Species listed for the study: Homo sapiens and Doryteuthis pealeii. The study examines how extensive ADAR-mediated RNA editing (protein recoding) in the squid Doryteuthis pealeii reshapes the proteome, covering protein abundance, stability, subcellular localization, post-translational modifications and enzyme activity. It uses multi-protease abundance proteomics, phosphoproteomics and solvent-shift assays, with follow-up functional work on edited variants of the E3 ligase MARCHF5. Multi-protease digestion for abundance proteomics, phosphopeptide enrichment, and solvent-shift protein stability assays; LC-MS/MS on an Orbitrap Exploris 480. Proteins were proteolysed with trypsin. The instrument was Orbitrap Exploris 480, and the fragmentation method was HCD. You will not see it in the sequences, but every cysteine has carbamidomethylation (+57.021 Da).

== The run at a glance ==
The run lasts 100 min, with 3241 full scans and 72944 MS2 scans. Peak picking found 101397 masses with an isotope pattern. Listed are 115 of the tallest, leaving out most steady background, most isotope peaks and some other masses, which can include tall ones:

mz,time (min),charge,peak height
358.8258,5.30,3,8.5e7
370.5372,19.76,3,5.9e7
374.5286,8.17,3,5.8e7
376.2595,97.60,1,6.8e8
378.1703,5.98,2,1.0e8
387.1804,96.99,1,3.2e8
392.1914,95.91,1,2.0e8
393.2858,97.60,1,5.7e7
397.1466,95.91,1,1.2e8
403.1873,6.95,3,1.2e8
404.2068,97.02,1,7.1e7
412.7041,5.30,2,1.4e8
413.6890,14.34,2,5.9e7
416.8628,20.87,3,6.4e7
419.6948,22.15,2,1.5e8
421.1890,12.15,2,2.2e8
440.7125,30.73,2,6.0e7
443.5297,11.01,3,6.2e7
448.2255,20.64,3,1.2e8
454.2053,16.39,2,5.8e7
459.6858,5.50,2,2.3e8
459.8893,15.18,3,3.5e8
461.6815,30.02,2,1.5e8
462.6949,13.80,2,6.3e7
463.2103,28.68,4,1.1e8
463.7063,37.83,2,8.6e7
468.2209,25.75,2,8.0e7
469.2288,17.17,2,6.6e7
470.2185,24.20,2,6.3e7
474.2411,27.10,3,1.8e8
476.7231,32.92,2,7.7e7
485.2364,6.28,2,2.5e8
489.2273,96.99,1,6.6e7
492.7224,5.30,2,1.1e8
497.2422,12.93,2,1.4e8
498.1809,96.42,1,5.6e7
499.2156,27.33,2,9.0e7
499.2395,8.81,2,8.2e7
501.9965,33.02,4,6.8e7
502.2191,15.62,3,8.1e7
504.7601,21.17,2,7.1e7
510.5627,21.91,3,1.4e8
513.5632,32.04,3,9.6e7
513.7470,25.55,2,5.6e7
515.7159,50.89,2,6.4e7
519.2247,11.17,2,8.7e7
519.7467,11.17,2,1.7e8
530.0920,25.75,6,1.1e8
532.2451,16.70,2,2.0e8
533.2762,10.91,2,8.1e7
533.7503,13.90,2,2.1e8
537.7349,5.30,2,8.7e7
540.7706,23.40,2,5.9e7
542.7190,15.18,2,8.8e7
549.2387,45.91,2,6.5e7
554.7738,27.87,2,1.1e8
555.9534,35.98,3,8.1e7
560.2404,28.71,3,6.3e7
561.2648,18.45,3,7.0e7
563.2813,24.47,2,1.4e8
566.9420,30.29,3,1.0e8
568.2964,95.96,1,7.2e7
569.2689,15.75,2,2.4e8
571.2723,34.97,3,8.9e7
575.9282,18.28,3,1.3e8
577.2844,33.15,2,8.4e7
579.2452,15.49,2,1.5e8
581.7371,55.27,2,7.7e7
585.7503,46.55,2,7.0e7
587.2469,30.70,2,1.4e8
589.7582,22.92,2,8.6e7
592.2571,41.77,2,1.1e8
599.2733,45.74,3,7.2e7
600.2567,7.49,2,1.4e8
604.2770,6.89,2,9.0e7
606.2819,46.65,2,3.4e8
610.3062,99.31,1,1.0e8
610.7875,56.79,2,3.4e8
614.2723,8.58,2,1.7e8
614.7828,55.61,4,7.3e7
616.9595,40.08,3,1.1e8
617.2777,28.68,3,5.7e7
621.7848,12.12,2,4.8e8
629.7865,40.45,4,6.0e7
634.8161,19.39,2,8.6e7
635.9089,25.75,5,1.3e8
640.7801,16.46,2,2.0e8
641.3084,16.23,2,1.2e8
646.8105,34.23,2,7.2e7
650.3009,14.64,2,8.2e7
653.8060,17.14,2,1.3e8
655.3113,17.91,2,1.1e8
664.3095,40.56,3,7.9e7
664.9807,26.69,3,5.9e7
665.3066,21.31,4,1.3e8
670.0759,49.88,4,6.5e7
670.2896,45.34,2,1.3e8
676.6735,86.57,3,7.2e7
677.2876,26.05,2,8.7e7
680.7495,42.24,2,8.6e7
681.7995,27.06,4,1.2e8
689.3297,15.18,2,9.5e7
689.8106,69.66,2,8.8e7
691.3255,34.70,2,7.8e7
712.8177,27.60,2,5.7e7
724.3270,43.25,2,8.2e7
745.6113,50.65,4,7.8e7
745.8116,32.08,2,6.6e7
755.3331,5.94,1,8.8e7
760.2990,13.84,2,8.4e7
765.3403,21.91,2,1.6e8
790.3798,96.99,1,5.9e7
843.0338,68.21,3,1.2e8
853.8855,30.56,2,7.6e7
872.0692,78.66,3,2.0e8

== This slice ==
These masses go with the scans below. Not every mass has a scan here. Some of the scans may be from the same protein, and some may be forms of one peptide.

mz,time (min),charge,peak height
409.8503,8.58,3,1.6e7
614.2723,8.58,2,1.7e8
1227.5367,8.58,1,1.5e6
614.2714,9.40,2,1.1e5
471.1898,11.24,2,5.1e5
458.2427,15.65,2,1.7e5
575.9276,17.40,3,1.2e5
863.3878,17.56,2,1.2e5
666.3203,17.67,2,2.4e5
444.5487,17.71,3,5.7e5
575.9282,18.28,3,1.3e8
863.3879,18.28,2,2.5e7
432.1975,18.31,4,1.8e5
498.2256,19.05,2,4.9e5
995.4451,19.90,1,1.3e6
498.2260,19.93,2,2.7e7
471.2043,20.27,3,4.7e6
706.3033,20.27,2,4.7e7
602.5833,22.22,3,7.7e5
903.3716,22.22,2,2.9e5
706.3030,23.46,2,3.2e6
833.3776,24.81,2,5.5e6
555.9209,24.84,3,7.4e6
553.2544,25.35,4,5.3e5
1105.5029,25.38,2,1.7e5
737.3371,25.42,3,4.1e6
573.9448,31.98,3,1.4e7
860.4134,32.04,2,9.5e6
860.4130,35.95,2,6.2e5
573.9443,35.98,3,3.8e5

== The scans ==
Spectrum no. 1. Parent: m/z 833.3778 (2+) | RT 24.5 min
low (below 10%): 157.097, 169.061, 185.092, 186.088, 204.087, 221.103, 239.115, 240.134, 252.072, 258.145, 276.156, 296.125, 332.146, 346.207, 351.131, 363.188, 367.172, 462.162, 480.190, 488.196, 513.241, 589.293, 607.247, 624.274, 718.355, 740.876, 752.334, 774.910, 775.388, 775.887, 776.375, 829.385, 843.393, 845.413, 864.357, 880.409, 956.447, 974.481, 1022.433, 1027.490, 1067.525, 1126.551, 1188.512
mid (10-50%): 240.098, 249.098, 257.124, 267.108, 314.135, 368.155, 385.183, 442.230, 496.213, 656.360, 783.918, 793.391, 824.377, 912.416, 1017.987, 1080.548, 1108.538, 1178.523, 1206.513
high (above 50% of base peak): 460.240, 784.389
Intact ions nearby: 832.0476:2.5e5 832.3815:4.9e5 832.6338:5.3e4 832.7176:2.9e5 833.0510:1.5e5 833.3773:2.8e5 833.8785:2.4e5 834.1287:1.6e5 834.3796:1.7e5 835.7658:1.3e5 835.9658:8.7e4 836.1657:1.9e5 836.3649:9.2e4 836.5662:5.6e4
ID: SPTSDQARS[Phospho]PVPSEK (confidence 0.98)
From: Neurofilament protein (NF220, Q25388, Doryteuthis pealeii)
Fragment annotation: 460.240 [y4], 784.389 [prec-H3PO4 2+], 1206.513 [b11], 1108.538 [b11-H3PO4], 912.416 [b9-H3PO4], 824.377 [prec-H2O 2+], 656.360 [y6], 1178.523 [a11], 442.230 [y4-H2O], 314.135 [int. PSE], 258.145 [a3], 185.092 [b2], 157.097 [a2], 276.156 [y2], 1188.512 [b11-H2O], 740.876 [y14-H3PO4 2+], 363.188 [y3], 843.393 [b8], 488.196 [b5], 296.125 [int. PSE-H2O]

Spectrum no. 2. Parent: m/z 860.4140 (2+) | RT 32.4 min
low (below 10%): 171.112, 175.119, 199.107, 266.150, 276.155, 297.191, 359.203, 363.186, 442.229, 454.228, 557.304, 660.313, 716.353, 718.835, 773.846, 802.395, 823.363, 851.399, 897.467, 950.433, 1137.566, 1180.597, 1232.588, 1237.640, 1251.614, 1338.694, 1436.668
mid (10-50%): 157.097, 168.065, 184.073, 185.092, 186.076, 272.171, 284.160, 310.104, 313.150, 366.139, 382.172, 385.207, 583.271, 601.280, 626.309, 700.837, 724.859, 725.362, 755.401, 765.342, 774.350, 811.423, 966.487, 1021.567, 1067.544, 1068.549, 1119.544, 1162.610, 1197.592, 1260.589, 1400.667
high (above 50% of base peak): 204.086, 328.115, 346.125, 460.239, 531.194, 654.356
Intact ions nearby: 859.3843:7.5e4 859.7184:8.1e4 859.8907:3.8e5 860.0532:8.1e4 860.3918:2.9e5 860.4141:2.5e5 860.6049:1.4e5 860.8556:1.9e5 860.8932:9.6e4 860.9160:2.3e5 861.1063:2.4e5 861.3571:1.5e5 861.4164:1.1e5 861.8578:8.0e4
ID: SPVTSEPAKS[Phospho]PVPSEK (confidence 0.99)
From: Neurofilament protein (NF220, Q25388, Doryteuthis pealeii)
Fragment annotation: 460.239 [y4], 811.423 [prec-H3PO4 2+], 1021.567 [y10-H3PO4], 1119.544 [y10], 1260.589 [b12], 185.092 [b2], 583.271 [b6-H2O], 385.207 [b4], 284.160 [b3], 966.487 [b10-H3PO4], 157.097 [a2], 1162.610 [b12-H3PO4], 601.280 [b6], 660.313 [int. PAKS[Phospho]PV], 442.229 [y4-H2O], 1338.694 [y13-H3PO4], 851.399 [prec-H2O 2+], 297.191 [int. PAK], 1237.640 [y12-H3PO4], 718.835 [y13 2+], 1436.668 [y13], 454.228 [b5-H2O], 276.155 [y2], 897.467 [b9], 266.150 [b3-H2O], 1232.588 [a12], 363.186 [y3], 823.363 [y7]

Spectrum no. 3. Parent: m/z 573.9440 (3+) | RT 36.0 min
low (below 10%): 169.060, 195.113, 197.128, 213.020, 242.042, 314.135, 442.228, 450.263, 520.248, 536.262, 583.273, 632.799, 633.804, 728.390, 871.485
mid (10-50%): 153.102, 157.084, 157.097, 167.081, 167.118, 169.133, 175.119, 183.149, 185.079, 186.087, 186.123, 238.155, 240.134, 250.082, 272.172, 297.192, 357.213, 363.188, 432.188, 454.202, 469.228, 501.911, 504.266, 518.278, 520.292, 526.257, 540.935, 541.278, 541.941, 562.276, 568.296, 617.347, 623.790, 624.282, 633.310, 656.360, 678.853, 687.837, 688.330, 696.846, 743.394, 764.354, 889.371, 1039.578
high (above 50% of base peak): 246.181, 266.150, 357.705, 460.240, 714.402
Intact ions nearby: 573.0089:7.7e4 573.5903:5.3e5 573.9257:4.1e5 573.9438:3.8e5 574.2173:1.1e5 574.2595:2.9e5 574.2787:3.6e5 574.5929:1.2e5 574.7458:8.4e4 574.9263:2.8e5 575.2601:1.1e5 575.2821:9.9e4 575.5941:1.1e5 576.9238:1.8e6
ID: S[Phospho]PVTSEPAKSPVPSEK (confidence 0.99)
From: Neurofilament protein (NF220, Q25388, Doryteuthis pealeii)
Fragment annotation: 266.150 [b3-H3PO4], 460.240 [y4], 678.853 [y13 2+], 743.394 [y7], 656.360 [y6], 167.081 [b2-H3PO4], 520.292 [y10 2+], 1039.578 [y10], 297.192 [int. PAK], 518.278 [y15 3+], 363.188 [y3], 728.390 [y14 2+], 583.273 [b6-H3PO4], 314.135 [int. SEP], 442.228 [y4-H2O], 871.485 [y8]

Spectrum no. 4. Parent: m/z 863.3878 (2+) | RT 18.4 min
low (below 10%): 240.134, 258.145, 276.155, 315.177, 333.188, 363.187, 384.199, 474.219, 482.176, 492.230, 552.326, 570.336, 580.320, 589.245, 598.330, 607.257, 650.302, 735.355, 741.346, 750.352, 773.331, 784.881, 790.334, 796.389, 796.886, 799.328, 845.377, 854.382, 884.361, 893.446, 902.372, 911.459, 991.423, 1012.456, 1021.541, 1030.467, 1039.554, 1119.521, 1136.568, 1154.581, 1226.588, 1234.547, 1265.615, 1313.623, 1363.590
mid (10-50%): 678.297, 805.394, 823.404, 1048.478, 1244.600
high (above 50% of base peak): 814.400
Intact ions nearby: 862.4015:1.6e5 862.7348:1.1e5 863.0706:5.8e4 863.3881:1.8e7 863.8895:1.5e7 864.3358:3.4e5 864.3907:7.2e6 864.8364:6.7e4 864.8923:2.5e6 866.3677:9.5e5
ID: SARS[Phospho]PVPSEKDESEK (confidence 0.99)
From: Neurofilament protein (NF220, Q25388, Doryteuthis pealeii)
Fragment annotation: 814.400 [prec-H3PO4 2+], 1048.478 [y9], 678.297 [b6], 1244.600 [y11], 384.199 [b4-H3PO4], 854.382 [prec-H2O 2+], 482.176 [b4], 1030.467 [y9-H2O], 492.230 [y4], 580.320 [b6-H3PO4], 363.187 [y3], 607.257 [y5], 315.177 [b3], 650.302 [a6], 735.355 [y6], 1136.568 [b11-H3PO4], 1234.547 [b11], 474.219 [y4-H2O], 790.334 [b14 2+], 741.346 [b14-H3PO4 2+], 991.423 [b9], 1119.521 [b10], 1363.590 [b12], 1265.615 [b12-H3PO4], 589.245 [y5-H2O], 276.155 [y2], 258.145 [y2-H2O], 1313.623 [y12-H3PO4], 1226.588 [y11-H2O], 1021.541 [b10-H3PO4], 893.446 [b9-H3PO4]

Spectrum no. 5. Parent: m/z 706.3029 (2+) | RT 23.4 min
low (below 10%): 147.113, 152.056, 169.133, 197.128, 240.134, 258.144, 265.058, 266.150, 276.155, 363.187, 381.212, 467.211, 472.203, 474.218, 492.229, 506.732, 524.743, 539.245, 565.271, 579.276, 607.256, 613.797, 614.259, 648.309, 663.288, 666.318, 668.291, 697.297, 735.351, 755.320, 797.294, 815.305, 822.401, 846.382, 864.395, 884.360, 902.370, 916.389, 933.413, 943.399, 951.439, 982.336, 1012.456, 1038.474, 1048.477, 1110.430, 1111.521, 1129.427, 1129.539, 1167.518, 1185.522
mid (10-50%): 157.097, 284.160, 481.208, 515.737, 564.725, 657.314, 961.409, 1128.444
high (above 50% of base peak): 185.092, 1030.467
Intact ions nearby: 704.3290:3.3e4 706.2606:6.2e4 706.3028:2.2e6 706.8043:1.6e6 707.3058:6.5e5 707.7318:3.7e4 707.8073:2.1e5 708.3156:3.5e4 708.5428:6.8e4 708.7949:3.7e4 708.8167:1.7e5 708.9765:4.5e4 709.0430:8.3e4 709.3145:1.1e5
Relative to scan 4, the neutral mass is about 314.17 Da lighter. Recurring here: scan 4's y2, y3, y4, y5 and y6.
ID: SPVPS[Phospho]EKDESEK (confidence 0.99)
From: Neurofilament protein (NF220, Q25388, Doryteuthis pealeii)
Fragment annotation: 1030.467 [y9-H3PO4], 185.092 [b2], 657.314 [prec-H3PO4 2+], 515.737 [y9-H3PO4 2+], 284.160 [b3], 157.097 [a2], 1128.444 [y9], 564.725 [y9 2+], 266.150 [b3-H2O], 565.271 [y10-H3PO4 2+], 147.113 [y1], 492.229 [y4], 933.413 [y8-H3PO4], 363.187 [y3], 864.395 [y7], 1129.539 [y10-H3PO4], 607.256 [y5], 735.351 [y6], 467.211 [y8-H3PO4 2+], 697.297 [prec-H2O 2+], 169.133 [int. PV-CO], 613.797 [y11-H3PO4 2+], 197.128 [int. PV], 902.370 [b8-H2O], 1167.518 [b11-H3PO4], 258.144 [y2-H2O], 614.259 [y10 2+], 474.218 [y4-H2O], 822.401 [b8-H3PO4], 951.439 [b9-H3PO4], 276.155 [y2], 846.382 [y7-H2O], 1110.430 [y9-H2O], 265.058 [int. PS[Phospho]], 381.212 [b4], 579.276 [b6-H3PO4], 1038.474 [b10-H3PO4]

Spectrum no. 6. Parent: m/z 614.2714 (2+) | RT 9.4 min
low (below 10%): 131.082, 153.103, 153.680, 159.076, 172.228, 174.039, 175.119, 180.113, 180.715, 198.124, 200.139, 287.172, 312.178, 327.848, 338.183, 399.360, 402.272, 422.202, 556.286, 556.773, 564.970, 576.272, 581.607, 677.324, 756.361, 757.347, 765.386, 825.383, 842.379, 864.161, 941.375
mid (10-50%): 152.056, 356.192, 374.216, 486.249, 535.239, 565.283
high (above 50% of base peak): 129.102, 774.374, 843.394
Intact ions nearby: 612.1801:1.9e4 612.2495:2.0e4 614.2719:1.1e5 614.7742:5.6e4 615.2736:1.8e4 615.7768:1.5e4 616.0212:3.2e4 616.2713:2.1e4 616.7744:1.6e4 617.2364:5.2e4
ID: SAKS[Phospho]PTSDQAR (confidence 0.99)
From: Neurofilament protein (NF220, Q25388, Doryteuthis pealeii)
Fragment annotation: 843.394 [y8-H3PO4], 774.374 [y7], 565.283 [prec-H3PO4 2+], 356.192 [b4-H3PO4], 486.249 [y9-H3PO4 2+], 374.216 [y3], 535.239 [y9 2+], 287.172 [b3], 175.119 [y1], 422.202 [y8-H3PO4 2+], 200.139 [int. AK], 576.272 [y5], 677.324 [y6], 159.076 [b2], 941.375 [y8], 131.082 [a2], 756.361 [b8-H3PO4], 757.347 [y7-NH3]

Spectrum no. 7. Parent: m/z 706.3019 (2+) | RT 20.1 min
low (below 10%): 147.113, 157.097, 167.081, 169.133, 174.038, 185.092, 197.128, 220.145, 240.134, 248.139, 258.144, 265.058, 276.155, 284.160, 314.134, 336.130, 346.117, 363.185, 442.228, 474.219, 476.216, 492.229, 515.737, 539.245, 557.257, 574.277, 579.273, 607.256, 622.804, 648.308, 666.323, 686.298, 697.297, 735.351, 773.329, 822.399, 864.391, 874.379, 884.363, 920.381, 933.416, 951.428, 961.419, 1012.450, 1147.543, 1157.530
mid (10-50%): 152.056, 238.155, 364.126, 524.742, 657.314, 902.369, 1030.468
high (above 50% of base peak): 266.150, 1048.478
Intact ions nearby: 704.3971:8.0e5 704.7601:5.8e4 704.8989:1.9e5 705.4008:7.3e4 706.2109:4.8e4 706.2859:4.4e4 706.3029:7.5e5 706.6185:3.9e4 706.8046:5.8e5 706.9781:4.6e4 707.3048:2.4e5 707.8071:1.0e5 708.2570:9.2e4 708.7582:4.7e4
The same precursor as scan 5, but 3 min earlier. A modification may sit on another residue here, which would move the fragments between the two sites. Shared peaks include scan 5's y1, y2, y3, y4, y5, y6 and y7.
ID: S[Phospho]PVPSEKDESEK (confidence 0.99)
From: Neurofilament protein (NF220, Q25388, Doryteuthis pealeii)
Fragment annotation: 1048.478 [y9], 266.150 [b3-H3PO4], 524.742 [y9 2+], 657.314 [prec-H3PO4 2+], 364.126 [b3], 1030.468 [y9-H2O], 902.369 [b8-H2O], 951.428 [y8], 147.113 [y1], 492.229 [y4], 167.081 [b2-H3PO4], 265.058 [b2], 169.133 [int. PV-CO], 686.298 [int. PSEKDE], 607.256 [y5], 622.804 [y11 2+], 864.391 [y7], 515.737 [y9-H2O 2+], 735.351 [y6], 574.277 [y10 2+], 157.097 [int. PS-CO], 363.185 [y3], 557.257 [int. PSEKD], 697.297 [prec-H2O 2+], 920.381 [b8], 1147.543 [y10], 197.128 [int. PV], 442.228 [int. PSEK], 258.144 [y2-H2O], 933.416 [y8-H2O], 346.117 [b3-H2O], 284.160 [int. VPS], 276.155 [y2], 185.092 [int. PS], 474.219 [y4-H2O], 314.134 [int. PSE], 822.399 [b8-H3PO4], 476.216 [y8 2+], 579.273 [b6-H3PO4], 336.130 [a3]

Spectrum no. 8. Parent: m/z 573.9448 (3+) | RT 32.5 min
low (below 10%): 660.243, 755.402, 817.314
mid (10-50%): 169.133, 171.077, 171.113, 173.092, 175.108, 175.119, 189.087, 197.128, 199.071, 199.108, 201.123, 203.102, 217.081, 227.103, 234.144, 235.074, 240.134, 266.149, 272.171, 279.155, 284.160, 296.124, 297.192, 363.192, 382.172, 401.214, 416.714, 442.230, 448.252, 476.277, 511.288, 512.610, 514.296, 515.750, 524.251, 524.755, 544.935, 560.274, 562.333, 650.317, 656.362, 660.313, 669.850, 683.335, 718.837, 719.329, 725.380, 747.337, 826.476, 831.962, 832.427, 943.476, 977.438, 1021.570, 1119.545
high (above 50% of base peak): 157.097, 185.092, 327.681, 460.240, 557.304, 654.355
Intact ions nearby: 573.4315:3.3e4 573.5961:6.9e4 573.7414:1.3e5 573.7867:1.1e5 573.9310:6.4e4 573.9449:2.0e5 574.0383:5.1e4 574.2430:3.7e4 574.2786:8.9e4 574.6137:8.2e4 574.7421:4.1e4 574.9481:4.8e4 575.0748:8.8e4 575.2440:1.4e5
Same neutral mass as scan 2, at another charge and at about the same time. Recurring here: that scan's b2, b3, y3, y4, y10 and y13 2+.
ID: SPVTSEPAKS[Phospho]PVPSEK (confidence 0.90)
From: Neurofilament protein (NF220, Q25388, Doryteuthis pealeii)
Fragment annotation: 460.240 [y4], 157.097 [a2], 185.092 [b2], 560.274 [y10 2+], 656.362 [y6], 725.380 [y7-H3PO4], 669.850 [y13-H3PO4 2+], 297.192 [int. PAK], 173.092 [y3-H2O 2+], 718.837 [y13 2+], 442.230 [y4-H2O], 511.288 [y10-H3PO4 2+], 544.935 [y15 3+], 363.192 [y3], 284.160 [b3], 660.313 [int. PAKS[Phospho]PV], 1119.545 [y10], 266.149 [b3-H2O], 1021.570 [y10-H3PO4]

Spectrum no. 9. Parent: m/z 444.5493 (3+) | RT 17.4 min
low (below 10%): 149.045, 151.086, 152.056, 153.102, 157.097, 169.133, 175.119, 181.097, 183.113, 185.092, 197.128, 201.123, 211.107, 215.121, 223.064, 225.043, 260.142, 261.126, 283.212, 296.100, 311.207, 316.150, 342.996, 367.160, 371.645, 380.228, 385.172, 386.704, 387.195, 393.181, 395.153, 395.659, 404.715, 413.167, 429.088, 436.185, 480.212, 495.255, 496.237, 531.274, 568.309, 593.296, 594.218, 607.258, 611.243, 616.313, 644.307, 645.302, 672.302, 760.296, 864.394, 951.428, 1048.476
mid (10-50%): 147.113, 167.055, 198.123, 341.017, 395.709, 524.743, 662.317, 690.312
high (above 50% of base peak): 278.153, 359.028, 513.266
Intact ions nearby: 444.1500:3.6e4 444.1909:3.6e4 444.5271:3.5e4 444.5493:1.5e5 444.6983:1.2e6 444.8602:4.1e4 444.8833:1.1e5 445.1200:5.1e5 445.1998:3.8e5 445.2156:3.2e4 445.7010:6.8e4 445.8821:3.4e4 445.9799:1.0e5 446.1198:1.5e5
Relative to scan 7, the neutral mass is about 79.96 Da lighter. Shared peaks include that scan's y1, y5, y7, y8, y9 and y9 2+. Moved by the same mass: that scan's b2 to 185.092.
ID: SPVPSEKDESEK (confidence 0.90)
From: Neurofilament protein (NF220, Q25388, Doryteuthis pealeii)
Fragment annotation: 147.113 [y1], 524.743 [y9 2+], 157.097 [a2], 185.092 [b2], 951.428 [y8], 1048.476 [y9], 607.258 [y5], 864.394 [y7]

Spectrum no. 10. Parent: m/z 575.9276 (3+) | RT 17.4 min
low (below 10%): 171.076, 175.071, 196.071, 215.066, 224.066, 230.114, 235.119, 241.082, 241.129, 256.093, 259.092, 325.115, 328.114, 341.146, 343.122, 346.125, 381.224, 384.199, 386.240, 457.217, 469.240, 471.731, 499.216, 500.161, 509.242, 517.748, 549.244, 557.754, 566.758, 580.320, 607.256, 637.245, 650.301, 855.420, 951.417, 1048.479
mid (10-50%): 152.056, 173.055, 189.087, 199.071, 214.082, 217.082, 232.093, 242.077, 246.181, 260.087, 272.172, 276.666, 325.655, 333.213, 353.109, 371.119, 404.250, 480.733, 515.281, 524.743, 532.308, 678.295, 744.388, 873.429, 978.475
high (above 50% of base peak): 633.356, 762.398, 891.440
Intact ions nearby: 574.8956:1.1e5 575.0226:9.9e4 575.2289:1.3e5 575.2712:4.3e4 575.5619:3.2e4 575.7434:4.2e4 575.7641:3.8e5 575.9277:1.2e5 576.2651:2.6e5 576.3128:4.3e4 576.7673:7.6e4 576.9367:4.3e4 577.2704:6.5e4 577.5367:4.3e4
Same neutral mass as scan 4, at another charge. The peaks in common include that scan's b6, y5 and y9.
ID: SARS[Phospho]PVPSEKDESEK (confidence 0.65); or S[Phospho]ARSPVPSEKDESEK (confidence 0.25)
From: Neurofilament protein (NF220, Q25388, Doryteuthis pealeii)
Fragment annotation for the leading candidate: 524.743 [y9 2+], 678.295 [b6], 1048.479 [y9], 951.417 [y8], 650.301 [a6], 580.320 [b6-H3PO4], 384.199 [b4-H3PO4], 241.129 [b5-H3PO4 2+], 607.256 [y5]

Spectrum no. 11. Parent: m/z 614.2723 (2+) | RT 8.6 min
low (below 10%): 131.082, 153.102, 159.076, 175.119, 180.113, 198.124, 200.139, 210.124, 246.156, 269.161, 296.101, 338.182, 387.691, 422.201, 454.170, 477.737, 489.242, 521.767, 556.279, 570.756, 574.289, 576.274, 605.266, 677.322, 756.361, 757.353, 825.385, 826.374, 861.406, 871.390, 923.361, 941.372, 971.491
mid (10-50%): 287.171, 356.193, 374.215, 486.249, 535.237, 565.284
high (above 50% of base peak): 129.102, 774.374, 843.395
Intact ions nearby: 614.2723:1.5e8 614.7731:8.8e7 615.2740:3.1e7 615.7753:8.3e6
The same precursor as scan 6. The peaks in common include scan 6's b3, y1, y3, y5, y6, y7, y8 and y9 2+.
ID: SAKS[Phospho]PTSDQAR (confidence 0.99)
From: Neurofilament protein (NF220, Q25388, Doryteuthis pealeii)
Fragment annotation: 843.395 [y8-H3PO4], 774.374 [y7], 565.284 [prec-H3PO4 2+], 356.193 [b4-H3PO4], 486.249 [y9-H3PO4 2+], 374.215 [y3], 287.171 [b3], 535.237 [y9 2+], 422.201 [y8-H3PO4 2+], 941.372 [y8], 200.139 [int. AK], 131.082 [a2], 677.322 [y6], 576.274 [y5], 175.119 [y1], 159.076 [b2], 269.161 [b3-H2O], 454.170 [b4], 923.361 [y8-H2O], 489.242 [y4], 971.491 [y9-H3PO4], 387.691 [y7 2+], 757.353 [y7-NH3], 296.101 [int. KS[Phospho]], 570.756 [y10 2+], 605.266 [prec-H2O 2+], 246.156 [y2], 521.767 [y10-H3PO4 2+]

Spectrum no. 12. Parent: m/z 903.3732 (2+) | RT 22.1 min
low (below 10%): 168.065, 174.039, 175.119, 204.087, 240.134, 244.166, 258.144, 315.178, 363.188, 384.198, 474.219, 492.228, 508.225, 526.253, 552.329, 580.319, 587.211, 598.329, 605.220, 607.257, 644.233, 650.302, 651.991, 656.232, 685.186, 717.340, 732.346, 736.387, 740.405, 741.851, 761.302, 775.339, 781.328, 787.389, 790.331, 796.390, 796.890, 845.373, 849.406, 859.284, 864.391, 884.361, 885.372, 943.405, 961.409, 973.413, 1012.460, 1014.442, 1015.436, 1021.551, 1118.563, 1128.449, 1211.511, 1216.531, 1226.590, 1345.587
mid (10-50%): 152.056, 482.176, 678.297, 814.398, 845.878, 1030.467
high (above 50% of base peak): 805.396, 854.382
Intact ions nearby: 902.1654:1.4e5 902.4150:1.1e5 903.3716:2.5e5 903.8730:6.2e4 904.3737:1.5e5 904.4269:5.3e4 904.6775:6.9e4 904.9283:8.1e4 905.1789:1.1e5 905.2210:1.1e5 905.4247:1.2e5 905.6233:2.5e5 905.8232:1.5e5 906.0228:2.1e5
Relative to scan 4, the neutral mass is about 79.97 Da heavier. Recurring here: scan 4's b3, b4, b6, y3, y4 and y5. Moved by the same mass: scan 4's y9 to 1128.449.
ID: SARS[Phospho]PVPS[Phospho]EKDESEK (confidence 0.98)
From: Neurofilament protein (NF220, Q25388, Doryteuthis pealeii)
Fragment annotation: 854.382 [prec-H3PO4 2+], 1030.467 [y9-H3PO4], 678.297 [b6], 482.176 [b4], 580.319 [b6-H3PO4], 384.198 [b4-H3PO4], 650.302 [a6], 363.188 [y3], 1226.590 [y11-H3PO4], 492.228 [y4], 315.178 [b3], 1128.449 [y9], 864.391 [y7], 1216.531 [b11-H3PO4], 781.328 [b14-H3PO4 2+], 973.413 [b9-H3PO4], 1345.587 [b12-H3PO4], 607.257 [y5], 474.219 [y4-H2O], 717.340 [y6-H2O], 258.144 [y2-H2O]

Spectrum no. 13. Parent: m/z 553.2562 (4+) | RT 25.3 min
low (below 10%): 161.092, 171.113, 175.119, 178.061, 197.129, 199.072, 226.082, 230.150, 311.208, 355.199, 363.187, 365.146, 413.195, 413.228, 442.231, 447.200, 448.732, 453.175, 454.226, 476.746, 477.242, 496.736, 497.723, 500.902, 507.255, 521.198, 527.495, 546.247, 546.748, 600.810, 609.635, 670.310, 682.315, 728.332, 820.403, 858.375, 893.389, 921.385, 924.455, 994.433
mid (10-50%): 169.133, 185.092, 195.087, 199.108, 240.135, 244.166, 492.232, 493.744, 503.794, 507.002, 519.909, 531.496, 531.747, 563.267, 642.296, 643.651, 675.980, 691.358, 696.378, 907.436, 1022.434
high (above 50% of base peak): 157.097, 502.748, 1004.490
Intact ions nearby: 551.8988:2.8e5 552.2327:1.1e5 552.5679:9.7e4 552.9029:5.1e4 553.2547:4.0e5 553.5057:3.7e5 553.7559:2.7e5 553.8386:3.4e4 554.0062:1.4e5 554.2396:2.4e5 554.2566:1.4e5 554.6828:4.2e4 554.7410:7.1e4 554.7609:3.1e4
Compared with scan 1, this peptide measures about 544.25 Da heavier. The peaks in common include scan 1's b2 and y3. Shifted by that mass: scan 1's y2 to 820.403 (y7 here), y4 to 1004.490 (y9 here).
ID: SPTSDQARS[Phospho]PVPSEKAESEK (confidence 0.55); or SPTS[Phospho]DQARSPVPSEKAESEK (confidence 0.30); or SPT[Phospho]SDQARSPVPSEKAESEK (confidence 0.10)
From: Neurofilament protein (NF220, Q25388, Doryteuthis pealeii)
Fragment annotation for the leading candidate: 502.748 [y9 2+], 1004.490 [y9], 157.097 [a2], 185.092 [b2], 531.496 [y19 4+], 563.267 [y5], 907.436 [y8], 531.747 [y19 4+ iso1], 642.296 [y17 3+], 492.232 [y4], 493.744 [y9-H2O 2+], 691.358 [y6], 675.980 [y18 3+], 199.108 [int. PT], 169.133 [int. PV-CO], 171.113 [int. PT-CO], 413.195 [b8-H2O 2+], 454.226 [y8 2+], 820.403 [y7], 197.129 [int. PV], 363.187 [y3], 600.810 [y11 2+], 442.231 [int. PSEK]

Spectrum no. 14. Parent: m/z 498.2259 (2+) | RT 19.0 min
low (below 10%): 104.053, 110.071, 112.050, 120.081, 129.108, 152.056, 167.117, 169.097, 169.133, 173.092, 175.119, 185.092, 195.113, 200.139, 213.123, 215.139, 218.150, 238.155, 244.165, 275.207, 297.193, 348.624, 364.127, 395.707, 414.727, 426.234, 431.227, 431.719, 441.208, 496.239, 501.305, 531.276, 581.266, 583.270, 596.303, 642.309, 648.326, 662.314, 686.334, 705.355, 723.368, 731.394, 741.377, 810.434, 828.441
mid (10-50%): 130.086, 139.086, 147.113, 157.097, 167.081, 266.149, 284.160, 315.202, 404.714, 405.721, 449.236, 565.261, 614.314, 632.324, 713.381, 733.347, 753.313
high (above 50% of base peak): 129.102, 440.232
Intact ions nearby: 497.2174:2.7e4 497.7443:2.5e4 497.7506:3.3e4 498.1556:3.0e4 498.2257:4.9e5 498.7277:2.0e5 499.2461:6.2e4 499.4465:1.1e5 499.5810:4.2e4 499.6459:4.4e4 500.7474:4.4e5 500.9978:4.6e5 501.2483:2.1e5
ID: S[Phospho]PVTSEPAK (confidence 0.99)
From: Neurofilament protein (NF220, Q25388, Doryteuthis pealeii)
Fragment annotation: 129.102 [y1-H2O], 405.721 [y8-H2O 2+], 315.202 [y3], 266.149 [b3-H3PO4], 147.113 [y1], 632.324 [y6], 614.314 [y6-H2O], 713.381 [y7-H2O], 449.236 [prec-H3PO4 2+], 130.086 [y1-NH3], 167.081 [b2-H3PO4], 218.150 [y2], 810.434 [y8-H2O], 169.097 [int. PA], 531.276 [y5], 426.234 [y4-H2O], 731.394 [y7], 297.193 [y3-H2O], 828.441 [y8], 583.270 [b6-H3PO4], 200.139 [y2-H2O], 364.127 [b3], 414.727 [y8 2+]

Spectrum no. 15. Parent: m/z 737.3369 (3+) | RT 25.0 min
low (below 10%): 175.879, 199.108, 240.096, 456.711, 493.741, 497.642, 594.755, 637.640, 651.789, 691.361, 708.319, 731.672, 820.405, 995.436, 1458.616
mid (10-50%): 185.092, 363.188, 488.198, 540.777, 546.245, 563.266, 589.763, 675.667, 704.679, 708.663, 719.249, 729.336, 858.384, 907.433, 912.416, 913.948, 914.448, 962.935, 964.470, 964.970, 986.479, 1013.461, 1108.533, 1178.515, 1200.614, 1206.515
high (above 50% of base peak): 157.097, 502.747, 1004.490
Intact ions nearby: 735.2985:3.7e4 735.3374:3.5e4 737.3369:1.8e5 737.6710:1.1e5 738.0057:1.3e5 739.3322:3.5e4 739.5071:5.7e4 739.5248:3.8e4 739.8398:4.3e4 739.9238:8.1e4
Against scan 1, this peptide measures about 544.25 Da heavier. Recurring here: scan 1's b2, b5, b11 and y3. Shifted by that mass: that scan's y2 to 820.405 (y7 here), y4 to 1004.490 (y9 here), y6 to 1200.614 (y11 here).
ID: SPTSDQARS[Phospho]PVPSEKAESEK (confidence 0.98)
From: Neurofilament protein (NF220, Q25388, Doryteuthis pealeii)
Fragment annotation: 1004.490 [y9], 502.747 [y9 2+], 157.097 [a2], 914.448 [y17-H3PO4 2+ iso1], 964.970 [y18-H3PO4 2+ iso1], 185.092 [b2], 913.948 [y17-H3PO4 2+], 962.935 [y17 2+], 964.470 [y18-H3PO4 2+], 1013.461 [y18 2+], 907.433 [y8], 704.679 [prec-H3PO4 3+], 1178.515 [a11], 1108.533 [b11-H3PO4], 1206.515 [b11], 563.266 [y5], 1200.614 [y11], 986.479 [y9-H2O], 363.188 [y3], 912.416 [b9-H3PO4], 488.198 [b5], 546.245 [y5-NH3], 594.755 [b11-H2O 2+], 199.108 [int. PT], 691.361 [y6], 493.741 [y9-H2O 2+], 456.711 [b9-H3PO4 2+], 820.405 [y7]

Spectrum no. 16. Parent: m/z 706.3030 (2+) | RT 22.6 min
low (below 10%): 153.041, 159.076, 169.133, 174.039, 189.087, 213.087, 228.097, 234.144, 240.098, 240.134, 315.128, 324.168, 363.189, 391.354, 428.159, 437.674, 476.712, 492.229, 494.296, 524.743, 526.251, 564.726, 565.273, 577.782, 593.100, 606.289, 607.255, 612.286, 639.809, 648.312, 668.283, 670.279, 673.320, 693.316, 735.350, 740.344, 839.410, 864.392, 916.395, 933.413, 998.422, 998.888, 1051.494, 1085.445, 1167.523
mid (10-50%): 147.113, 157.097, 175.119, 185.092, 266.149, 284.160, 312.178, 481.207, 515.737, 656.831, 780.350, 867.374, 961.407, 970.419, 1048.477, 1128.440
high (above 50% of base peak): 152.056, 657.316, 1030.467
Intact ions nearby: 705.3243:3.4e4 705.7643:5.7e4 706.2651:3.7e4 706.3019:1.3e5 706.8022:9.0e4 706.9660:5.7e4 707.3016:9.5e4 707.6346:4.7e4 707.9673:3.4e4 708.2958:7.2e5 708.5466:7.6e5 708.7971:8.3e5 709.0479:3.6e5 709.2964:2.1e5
The same precursor as scan 5. Shared peaks include scan 5's y1, y3, y4, y5, y6, y7, y9 and y9 2+.
ID: SPVPS[Phospho]EKDESEK (confidence 0.99)
From: Neurofilament protein (NF220, Q25388, Doryteuthis pealeii)
Fragment annotation: 1030.467 [y9-H3PO4], 657.316 [prec-H3PO4 2+], 185.092 [b2], 515.737 [y9-H3PO4 2+], 284.160 [b3], 266.149 [b3-H2O], 147.113 [y1], 157.097 [a2], 1128.440 [y9], 564.726 [y9 2+], 492.229 [y4], 565.273 [y10-H3PO4 2+], 933.413 [y8-H3PO4], 607.255 [y5], 735.350 [y6], 864.392 [y7], 363.189 [y3], 1167.523 [b11-H3PO4]

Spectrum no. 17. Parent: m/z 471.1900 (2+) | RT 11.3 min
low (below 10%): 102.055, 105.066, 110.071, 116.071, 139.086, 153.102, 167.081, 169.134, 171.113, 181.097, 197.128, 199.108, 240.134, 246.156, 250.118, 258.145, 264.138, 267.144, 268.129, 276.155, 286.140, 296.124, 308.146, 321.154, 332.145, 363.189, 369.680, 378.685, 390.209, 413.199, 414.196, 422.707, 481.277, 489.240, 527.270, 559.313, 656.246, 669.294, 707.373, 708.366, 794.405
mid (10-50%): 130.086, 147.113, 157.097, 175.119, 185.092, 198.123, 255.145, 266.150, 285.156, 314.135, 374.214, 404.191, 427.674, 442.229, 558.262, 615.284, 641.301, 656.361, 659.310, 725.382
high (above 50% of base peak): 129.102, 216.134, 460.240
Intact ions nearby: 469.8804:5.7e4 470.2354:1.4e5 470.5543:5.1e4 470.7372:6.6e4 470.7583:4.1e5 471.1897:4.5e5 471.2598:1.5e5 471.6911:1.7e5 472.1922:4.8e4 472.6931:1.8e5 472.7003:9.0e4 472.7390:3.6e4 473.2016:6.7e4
Compared with scan 11, this peptide measures about 286.16 Da lighter. The peaks in common include that scan's y1, y2, y3 and y4. Moved by the same mass, divided by the ion's charge: that scan's y10 2+ to 427.674 (y7 2+ here).
ID: SPTS[Phospho]DQAR (confidence 0.99)
From: Neurofilament protein (NF220, Q25388, Doryteuthis pealeii)
Fragment annotation: 157.097 [a2], 659.310 [y6-H3PO4], 427.674 [y7 2+], 185.092 [b2], 558.262 [y5-H3PO4], 374.214 [y3], 175.119 [y1], 258.145 [a3], 489.240 [y4], 167.081 [b2-H2O], 378.685 [y7-H3PO4 2+], 246.156 [y2], 268.129 [b3-H2O], 286.140 [b3]

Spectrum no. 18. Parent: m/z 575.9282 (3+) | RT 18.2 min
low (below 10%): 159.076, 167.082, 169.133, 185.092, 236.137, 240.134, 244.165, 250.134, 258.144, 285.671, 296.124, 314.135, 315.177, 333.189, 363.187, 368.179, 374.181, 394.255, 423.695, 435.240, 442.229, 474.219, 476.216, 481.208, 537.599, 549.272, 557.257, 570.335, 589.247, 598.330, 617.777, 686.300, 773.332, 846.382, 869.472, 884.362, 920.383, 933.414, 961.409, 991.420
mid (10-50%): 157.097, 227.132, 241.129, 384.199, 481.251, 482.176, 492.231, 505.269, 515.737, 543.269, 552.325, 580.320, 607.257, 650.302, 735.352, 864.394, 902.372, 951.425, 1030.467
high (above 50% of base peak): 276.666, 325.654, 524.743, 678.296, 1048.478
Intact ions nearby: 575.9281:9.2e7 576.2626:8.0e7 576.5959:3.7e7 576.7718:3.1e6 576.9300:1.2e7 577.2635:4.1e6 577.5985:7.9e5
The same neutral mass as scan 4, at another charge and at about the same time. Recurring here: scan 4's b4, b6, b9, y3, y4, y5, y6 and y9.
ID: SARS[Phospho]PVPSEKDESEK (confidence 0.99)
From: Neurofilament protein (NF220, Q25388, Doryteuthis pealeii)
Fragment annotation: 524.743 [y9 2+], 678.296 [b6], 1048.478 [y9], 650.302 [a6], 951.425 [y8], 580.320 [b6-H3PO4], 482.176 [b4], 543.269 [prec-H3PO4 3+], 384.199 [b4-H3PO4], 607.257 [y5], 241.129 [b5-H3PO4 2+], 735.352 [y6], 492.231 [y4], 864.394 [y7], 515.737 [y9-H2O 2+], 157.097 [int. PS-CO], 481.251 [b5-H3PO4], 1030.467 [y9-H2O], 476.216 [y8 2+], 363.187 [y3], 185.092 [int. PS], 315.177 [b3], 296.124 [int. PSE-H2O], 933.414 [y8-H2O], 686.300 [int. PSEKDE], 589.247 [y5-H2O], 159.076 [b2], 557.257 [int. PSEKD], 368.179 [y6 2+], 442.229 [int. PSEK], 846.382 [y7-H2O], 167.082 [int. PS-H2O], 314.135 [int. PSE], 423.695 [y7-H2O 2+], 258.144 [y2-H2O], 474.219 [y4-H2O], 991.420 [b9], 617.777 [b11 2+]

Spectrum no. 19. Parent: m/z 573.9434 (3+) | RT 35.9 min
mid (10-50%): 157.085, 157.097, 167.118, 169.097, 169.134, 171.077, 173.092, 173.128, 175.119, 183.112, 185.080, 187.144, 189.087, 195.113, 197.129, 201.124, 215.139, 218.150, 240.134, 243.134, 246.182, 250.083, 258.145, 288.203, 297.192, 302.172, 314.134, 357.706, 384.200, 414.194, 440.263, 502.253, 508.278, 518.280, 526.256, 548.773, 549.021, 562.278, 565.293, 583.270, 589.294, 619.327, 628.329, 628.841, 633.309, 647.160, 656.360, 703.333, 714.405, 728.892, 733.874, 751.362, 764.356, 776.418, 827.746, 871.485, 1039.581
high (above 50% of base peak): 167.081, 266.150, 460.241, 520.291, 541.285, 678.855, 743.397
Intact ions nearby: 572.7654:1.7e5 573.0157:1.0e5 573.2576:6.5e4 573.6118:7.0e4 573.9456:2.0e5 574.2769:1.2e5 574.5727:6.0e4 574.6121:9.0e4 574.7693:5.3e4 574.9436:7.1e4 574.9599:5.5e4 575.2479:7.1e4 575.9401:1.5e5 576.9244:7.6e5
Same precursor as scan 3 and at about the same time. The peaks in common include that scan's y4, y6, y7, y8, y10, y10 2+, y13 2+ and y15 3+.
ID: S[Phospho]PVTSEPAKSPVPSEK (confidence 0.99)
From: Neurofilament protein (NF220, Q25388, Doryteuthis pealeii)
Fragment annotation: 460.241 [y4], 266.150 [b3-H3PO4], 678.855 [y13 2+], 167.081 [b2-H3PO4], 541.285 [prec-H3PO4 3+], 743.397 [y7], 520.291 [y10 2+], 656.360 [y6], 169.134 [int. PV-CO], 1039.581 [y10], 297.192 [int. PAK], 518.280 [y15 3+], 201.124 [int. VT], 197.129 [int. PV], 871.485 [y8], 583.270 [b6-H3PO4], 751.362 [b8-H3PO4], 619.327 [y12-H2O 2+], 173.092 [y3-H2O 2+], 189.087 [int. TS], 171.077 [int. TS-H2O], 628.329 [y12 2+], 169.097 [int. PA], 173.128 [int. VT-CO], 258.145 [y2-H2O], 314.134 [int. SEP], 183.112 [int. VT-H2O]

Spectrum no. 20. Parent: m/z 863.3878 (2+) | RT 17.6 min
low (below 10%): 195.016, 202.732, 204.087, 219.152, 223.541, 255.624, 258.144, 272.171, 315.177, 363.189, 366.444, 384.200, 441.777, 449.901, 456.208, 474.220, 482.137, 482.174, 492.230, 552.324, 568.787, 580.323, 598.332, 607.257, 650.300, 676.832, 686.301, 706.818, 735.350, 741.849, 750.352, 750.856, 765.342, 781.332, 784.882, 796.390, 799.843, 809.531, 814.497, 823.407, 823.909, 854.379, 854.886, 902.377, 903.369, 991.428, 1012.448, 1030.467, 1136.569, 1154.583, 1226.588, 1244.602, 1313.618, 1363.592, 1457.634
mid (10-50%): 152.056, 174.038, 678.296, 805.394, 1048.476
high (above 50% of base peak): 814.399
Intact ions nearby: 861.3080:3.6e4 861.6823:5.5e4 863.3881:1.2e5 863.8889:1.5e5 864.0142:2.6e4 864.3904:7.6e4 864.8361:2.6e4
Same precursor as scan 4. Recurring here: that scan's b9, b12, y3, y4, y5, y6, y9 and y11.
ID: SARS[Phospho]PVPSEKDESEK (confidence 0.99)
From: Neurofilament protein (NF220, Q25388, Doryteuthis pealeii)
Fragment annotation: 814.399 [prec-H3PO4 2+], 1048.476 [y9], 678.296 [b6], 1244.602 [y11], 482.174 [b4], 384.200 [b4-H3PO4], 492.230 [y4], 580.323 [b6-H3PO4], 363.189 [y3], 315.177 [b3], 854.886 [prec-NH3 2+], 1030.467 [y9-H2O], 650.300 [a6], 1136.569 [b11-H3PO4], 991.428 [b9], 854.379 [prec-H2O 2+], 1363.592 [b12], 735.350 [y6], 781.332 [b14-H2O 2+], 607.257 [y5], 258.144 [y2-H2O], 474.220 [y4-H2O], 1226.588 [y11-H2O], 676.832 [b13-H3PO4 2+], 1313.618 [y12-H3PO4], 568.787 [b11-H3PO4 2+], 686.301 [int. PSEKDE]

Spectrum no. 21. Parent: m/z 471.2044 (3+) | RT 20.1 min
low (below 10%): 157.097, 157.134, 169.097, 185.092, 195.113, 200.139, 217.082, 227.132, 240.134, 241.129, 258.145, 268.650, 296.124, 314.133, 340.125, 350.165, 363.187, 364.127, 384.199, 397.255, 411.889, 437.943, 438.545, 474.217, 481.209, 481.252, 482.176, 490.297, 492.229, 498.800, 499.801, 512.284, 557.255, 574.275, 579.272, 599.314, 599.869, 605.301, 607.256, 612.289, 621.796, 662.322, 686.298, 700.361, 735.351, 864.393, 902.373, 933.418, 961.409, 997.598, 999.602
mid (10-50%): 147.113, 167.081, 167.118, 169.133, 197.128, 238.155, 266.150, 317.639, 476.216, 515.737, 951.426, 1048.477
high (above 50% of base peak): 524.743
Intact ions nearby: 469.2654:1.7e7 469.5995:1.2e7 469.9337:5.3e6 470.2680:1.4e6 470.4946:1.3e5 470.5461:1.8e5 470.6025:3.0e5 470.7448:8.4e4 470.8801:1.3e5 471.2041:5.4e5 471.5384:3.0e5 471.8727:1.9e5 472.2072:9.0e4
Same neutral mass as scan 16, at another charge, but 2 min earlier. A modification may sit on another residue here, which would move the fragments between the two sites. The peaks in common include that scan's y1, y3, y4, y5, y6 and y7.
ID: S[Phospho]PVPSEKDESEK (confidence 0.99)
From: Neurofilament protein (NF220, Q25388, Doryteuthis pealeii)
Fragment annotation: 524.743 [y9 2+], 266.150 [b3-H3PO4], 169.133 [int. PV-CO], 147.113 [y1], 1048.477 [y9], 951.426 [y8], 167.081 [b2-H3PO4], 476.216 [y8 2+], 197.128 [int. PV], 515.737 [y9-H2O 2+], 607.256 [y5], 157.097 [int. PS-CO], 438.545 [prec-H3PO4 3+], 864.393 [y7], 574.275 [y10 2+], 579.272 [b6-H3PO4], 363.187 [y3], 185.092 [int. PS], 735.351 [y6], 492.229 [y4], 902.373 [b8-H2O], 314.133 [int. PSE], 350.165 [y9 3+], 258.145 [y2-H2O], 557.255 [int. PSEKD], 933.418 [y8-H2O], 296.124 [int. PSE-H2O], 686.298 [int. PSEKDE], 364.127 [b3], 474.217 [y4-H2O], 217.082 [int. SE]

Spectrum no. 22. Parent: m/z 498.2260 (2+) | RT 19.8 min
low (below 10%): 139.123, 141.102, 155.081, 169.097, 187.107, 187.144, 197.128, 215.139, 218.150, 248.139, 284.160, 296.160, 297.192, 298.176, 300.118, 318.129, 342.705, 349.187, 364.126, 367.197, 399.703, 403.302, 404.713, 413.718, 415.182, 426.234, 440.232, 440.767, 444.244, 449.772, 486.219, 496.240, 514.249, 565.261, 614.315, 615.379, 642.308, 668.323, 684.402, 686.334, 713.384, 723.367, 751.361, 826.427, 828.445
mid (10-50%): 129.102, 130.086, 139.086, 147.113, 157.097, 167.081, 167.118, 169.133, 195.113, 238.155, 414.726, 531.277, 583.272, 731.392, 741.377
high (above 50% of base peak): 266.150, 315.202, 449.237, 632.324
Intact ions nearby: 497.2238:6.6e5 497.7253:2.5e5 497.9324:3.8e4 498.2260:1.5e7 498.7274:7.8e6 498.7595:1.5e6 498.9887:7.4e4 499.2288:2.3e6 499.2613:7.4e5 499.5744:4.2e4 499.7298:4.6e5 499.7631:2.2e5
The same precursor as scan 14. Recurring here: scan 14's y1, y2, y3, y5, y6, y7, y8 and y8 2+.
ID: S[Phospho]PVTSEPAK (confidence 0.99)
From: Neurofilament protein (NF220, Q25388, Doryteuthis pealeii)
Fragment annotation: 632.324 [y6], 266.150 [b3-H3PO4], 315.202 [y3], 449.237 [prec-H3PO4 2+], 731.392 [y7], 147.113 [y1], 129.102 [y1-H2O], 414.726 [y8 2+], 167.081 [b2-H3PO4], 531.277 [y5], 583.272 [b6-H3PO4], 130.086 [y1-NH3], 169.133 [int. PV-CO], 197.128 [int. PV], 828.445 [y8], 426.234 [y4-H2O], 751.361 [b8-H3PO4], 218.150 [y2], 364.126 [b3], 169.097 [int. PA], 614.315 [y6-H2O], 444.244 [y4], 297.192 [y3-H2O], 367.197 [b4-H3PO4], 318.129 [int. TSE], 300.118 [int. TSE-H2O], 514.249 [y5-NH3], 713.384 [y7-H2O], 141.102 [int. PA-CO], 415.182 [int. TSEP], 298.176 [y3-NH3]

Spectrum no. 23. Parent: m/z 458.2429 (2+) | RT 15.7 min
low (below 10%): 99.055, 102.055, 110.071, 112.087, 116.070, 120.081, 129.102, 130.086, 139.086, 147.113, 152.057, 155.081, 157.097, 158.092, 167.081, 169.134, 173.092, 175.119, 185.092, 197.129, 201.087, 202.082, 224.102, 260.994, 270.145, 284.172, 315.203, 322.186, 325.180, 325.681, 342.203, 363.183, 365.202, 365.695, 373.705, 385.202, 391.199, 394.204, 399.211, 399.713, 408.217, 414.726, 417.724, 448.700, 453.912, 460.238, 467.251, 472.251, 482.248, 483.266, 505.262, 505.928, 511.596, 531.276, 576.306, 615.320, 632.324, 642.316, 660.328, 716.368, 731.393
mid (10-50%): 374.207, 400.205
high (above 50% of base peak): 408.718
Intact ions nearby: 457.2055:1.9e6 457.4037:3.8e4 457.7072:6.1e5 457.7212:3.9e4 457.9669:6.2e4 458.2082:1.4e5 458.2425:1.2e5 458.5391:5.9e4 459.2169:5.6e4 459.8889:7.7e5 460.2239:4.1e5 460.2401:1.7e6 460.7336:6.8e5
Relative to scan 14, the neutral mass is about 79.97 Da lighter. The peaks in common include scan 14's y1, y3, y5, y6, y7 and y8 2+.
ID: SPVTSEPAK (confidence 0.90)
From: Neurofilament protein (NF220, Q25388, Doryteuthis pealeii)
Fragment annotation: 129.102 [y1-H2O], 632.324 [y6], 157.097 [a2], 731.393 [y7], 315.203 [y3], 102.055 [Imm-E], 185.092 [b2], 147.113 [y1], 130.086 [y1-NH3], 414.726 [y8 2+], 167.081 [b2-H2O], 531.276 [y5]

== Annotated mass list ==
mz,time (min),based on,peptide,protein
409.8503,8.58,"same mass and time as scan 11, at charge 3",SAKS[Phospho]PTSDQAR,NF220
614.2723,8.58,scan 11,SAKS[Phospho]PTSDQAR,NF220
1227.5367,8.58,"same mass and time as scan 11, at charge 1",SAKS[Phospho]PTSDQAR,NF220
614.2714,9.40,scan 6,SAKS[Phospho]PTSDQAR,NF220
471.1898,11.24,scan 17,SPTS[Phospho]DQAR,NF220
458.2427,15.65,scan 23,SPVTSEPAK,NF220
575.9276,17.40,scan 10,SARS[Phospho]PVPSEKDESEK (site uncertain),NF220
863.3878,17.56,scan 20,SARS[Phospho]PVPSEKDESEK,NF220
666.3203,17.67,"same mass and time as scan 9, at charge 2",SPVPSEKDESEK,NF220
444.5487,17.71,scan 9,SPVPSEKDESEK,NF220
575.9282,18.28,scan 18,SARS[Phospho]PVPSEKDESEK,NF220
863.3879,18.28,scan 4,SARS[Phospho]PVPSEKDESEK,NF220
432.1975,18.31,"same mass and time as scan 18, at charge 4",SARS[Phospho]PVPSEKDESEK,NF220
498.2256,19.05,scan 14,S[Phospho]PVTSEPAK,NF220
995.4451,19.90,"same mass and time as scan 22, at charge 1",S[Phospho]PVTSEPAK,NF220
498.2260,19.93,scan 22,S[Phospho]PVTSEPAK,NF220
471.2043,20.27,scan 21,S[Phospho]PVPSEKDESEK,NF220
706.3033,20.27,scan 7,S[Phospho]PVPSEKDESEK,NF220
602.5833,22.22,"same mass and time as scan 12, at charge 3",SARS[Phospho]PVPS[Phospho]EKDESEK,NF220
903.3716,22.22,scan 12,SARS[Phospho]PVPS[Phospho]EKDESEK,NF220
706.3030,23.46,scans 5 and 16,SPVPS[Phospho]EKDESEK,NF220
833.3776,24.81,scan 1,SPTSDQARS[Phospho]PVPSEK,NF220
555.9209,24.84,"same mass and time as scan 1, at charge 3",SPTSDQARS[Phospho]PVPSEK,NF220
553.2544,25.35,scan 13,SPTSDQARS[Phospho]PVPSEKAESEK (site uncertain),NF220
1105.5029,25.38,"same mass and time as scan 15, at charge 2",SPTSDQARS[Phospho]PVPSEKAESEK,NF220
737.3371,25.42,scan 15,SPTSDQARS[Phospho]PVPSEKAESEK,NF220
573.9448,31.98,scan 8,SPVTSEPAKS[Phospho]PVPSEK,NF220
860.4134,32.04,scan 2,SPVTSEPAKS[Phospho]PVPSEK,NF220
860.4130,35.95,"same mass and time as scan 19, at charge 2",S[Phospho]PVTSEPAKSPVPSEK,NF220
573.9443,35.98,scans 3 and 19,S[Phospho]PVTSEPAKSPVPSEK,NF220

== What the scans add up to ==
- Scans 1, 2, 3, 4, 5, 6, 7, 8, 9, 10, 11, 12, 13, 14, 15, 16, 17, 18, 19, 20, 21, 22 and 23: 8 peptides of Neurofilament protein (NF220, Q25388, Doryteuthis pealeii). These scans cover residues 951-966 and 1003-1040 of its 1200 residues.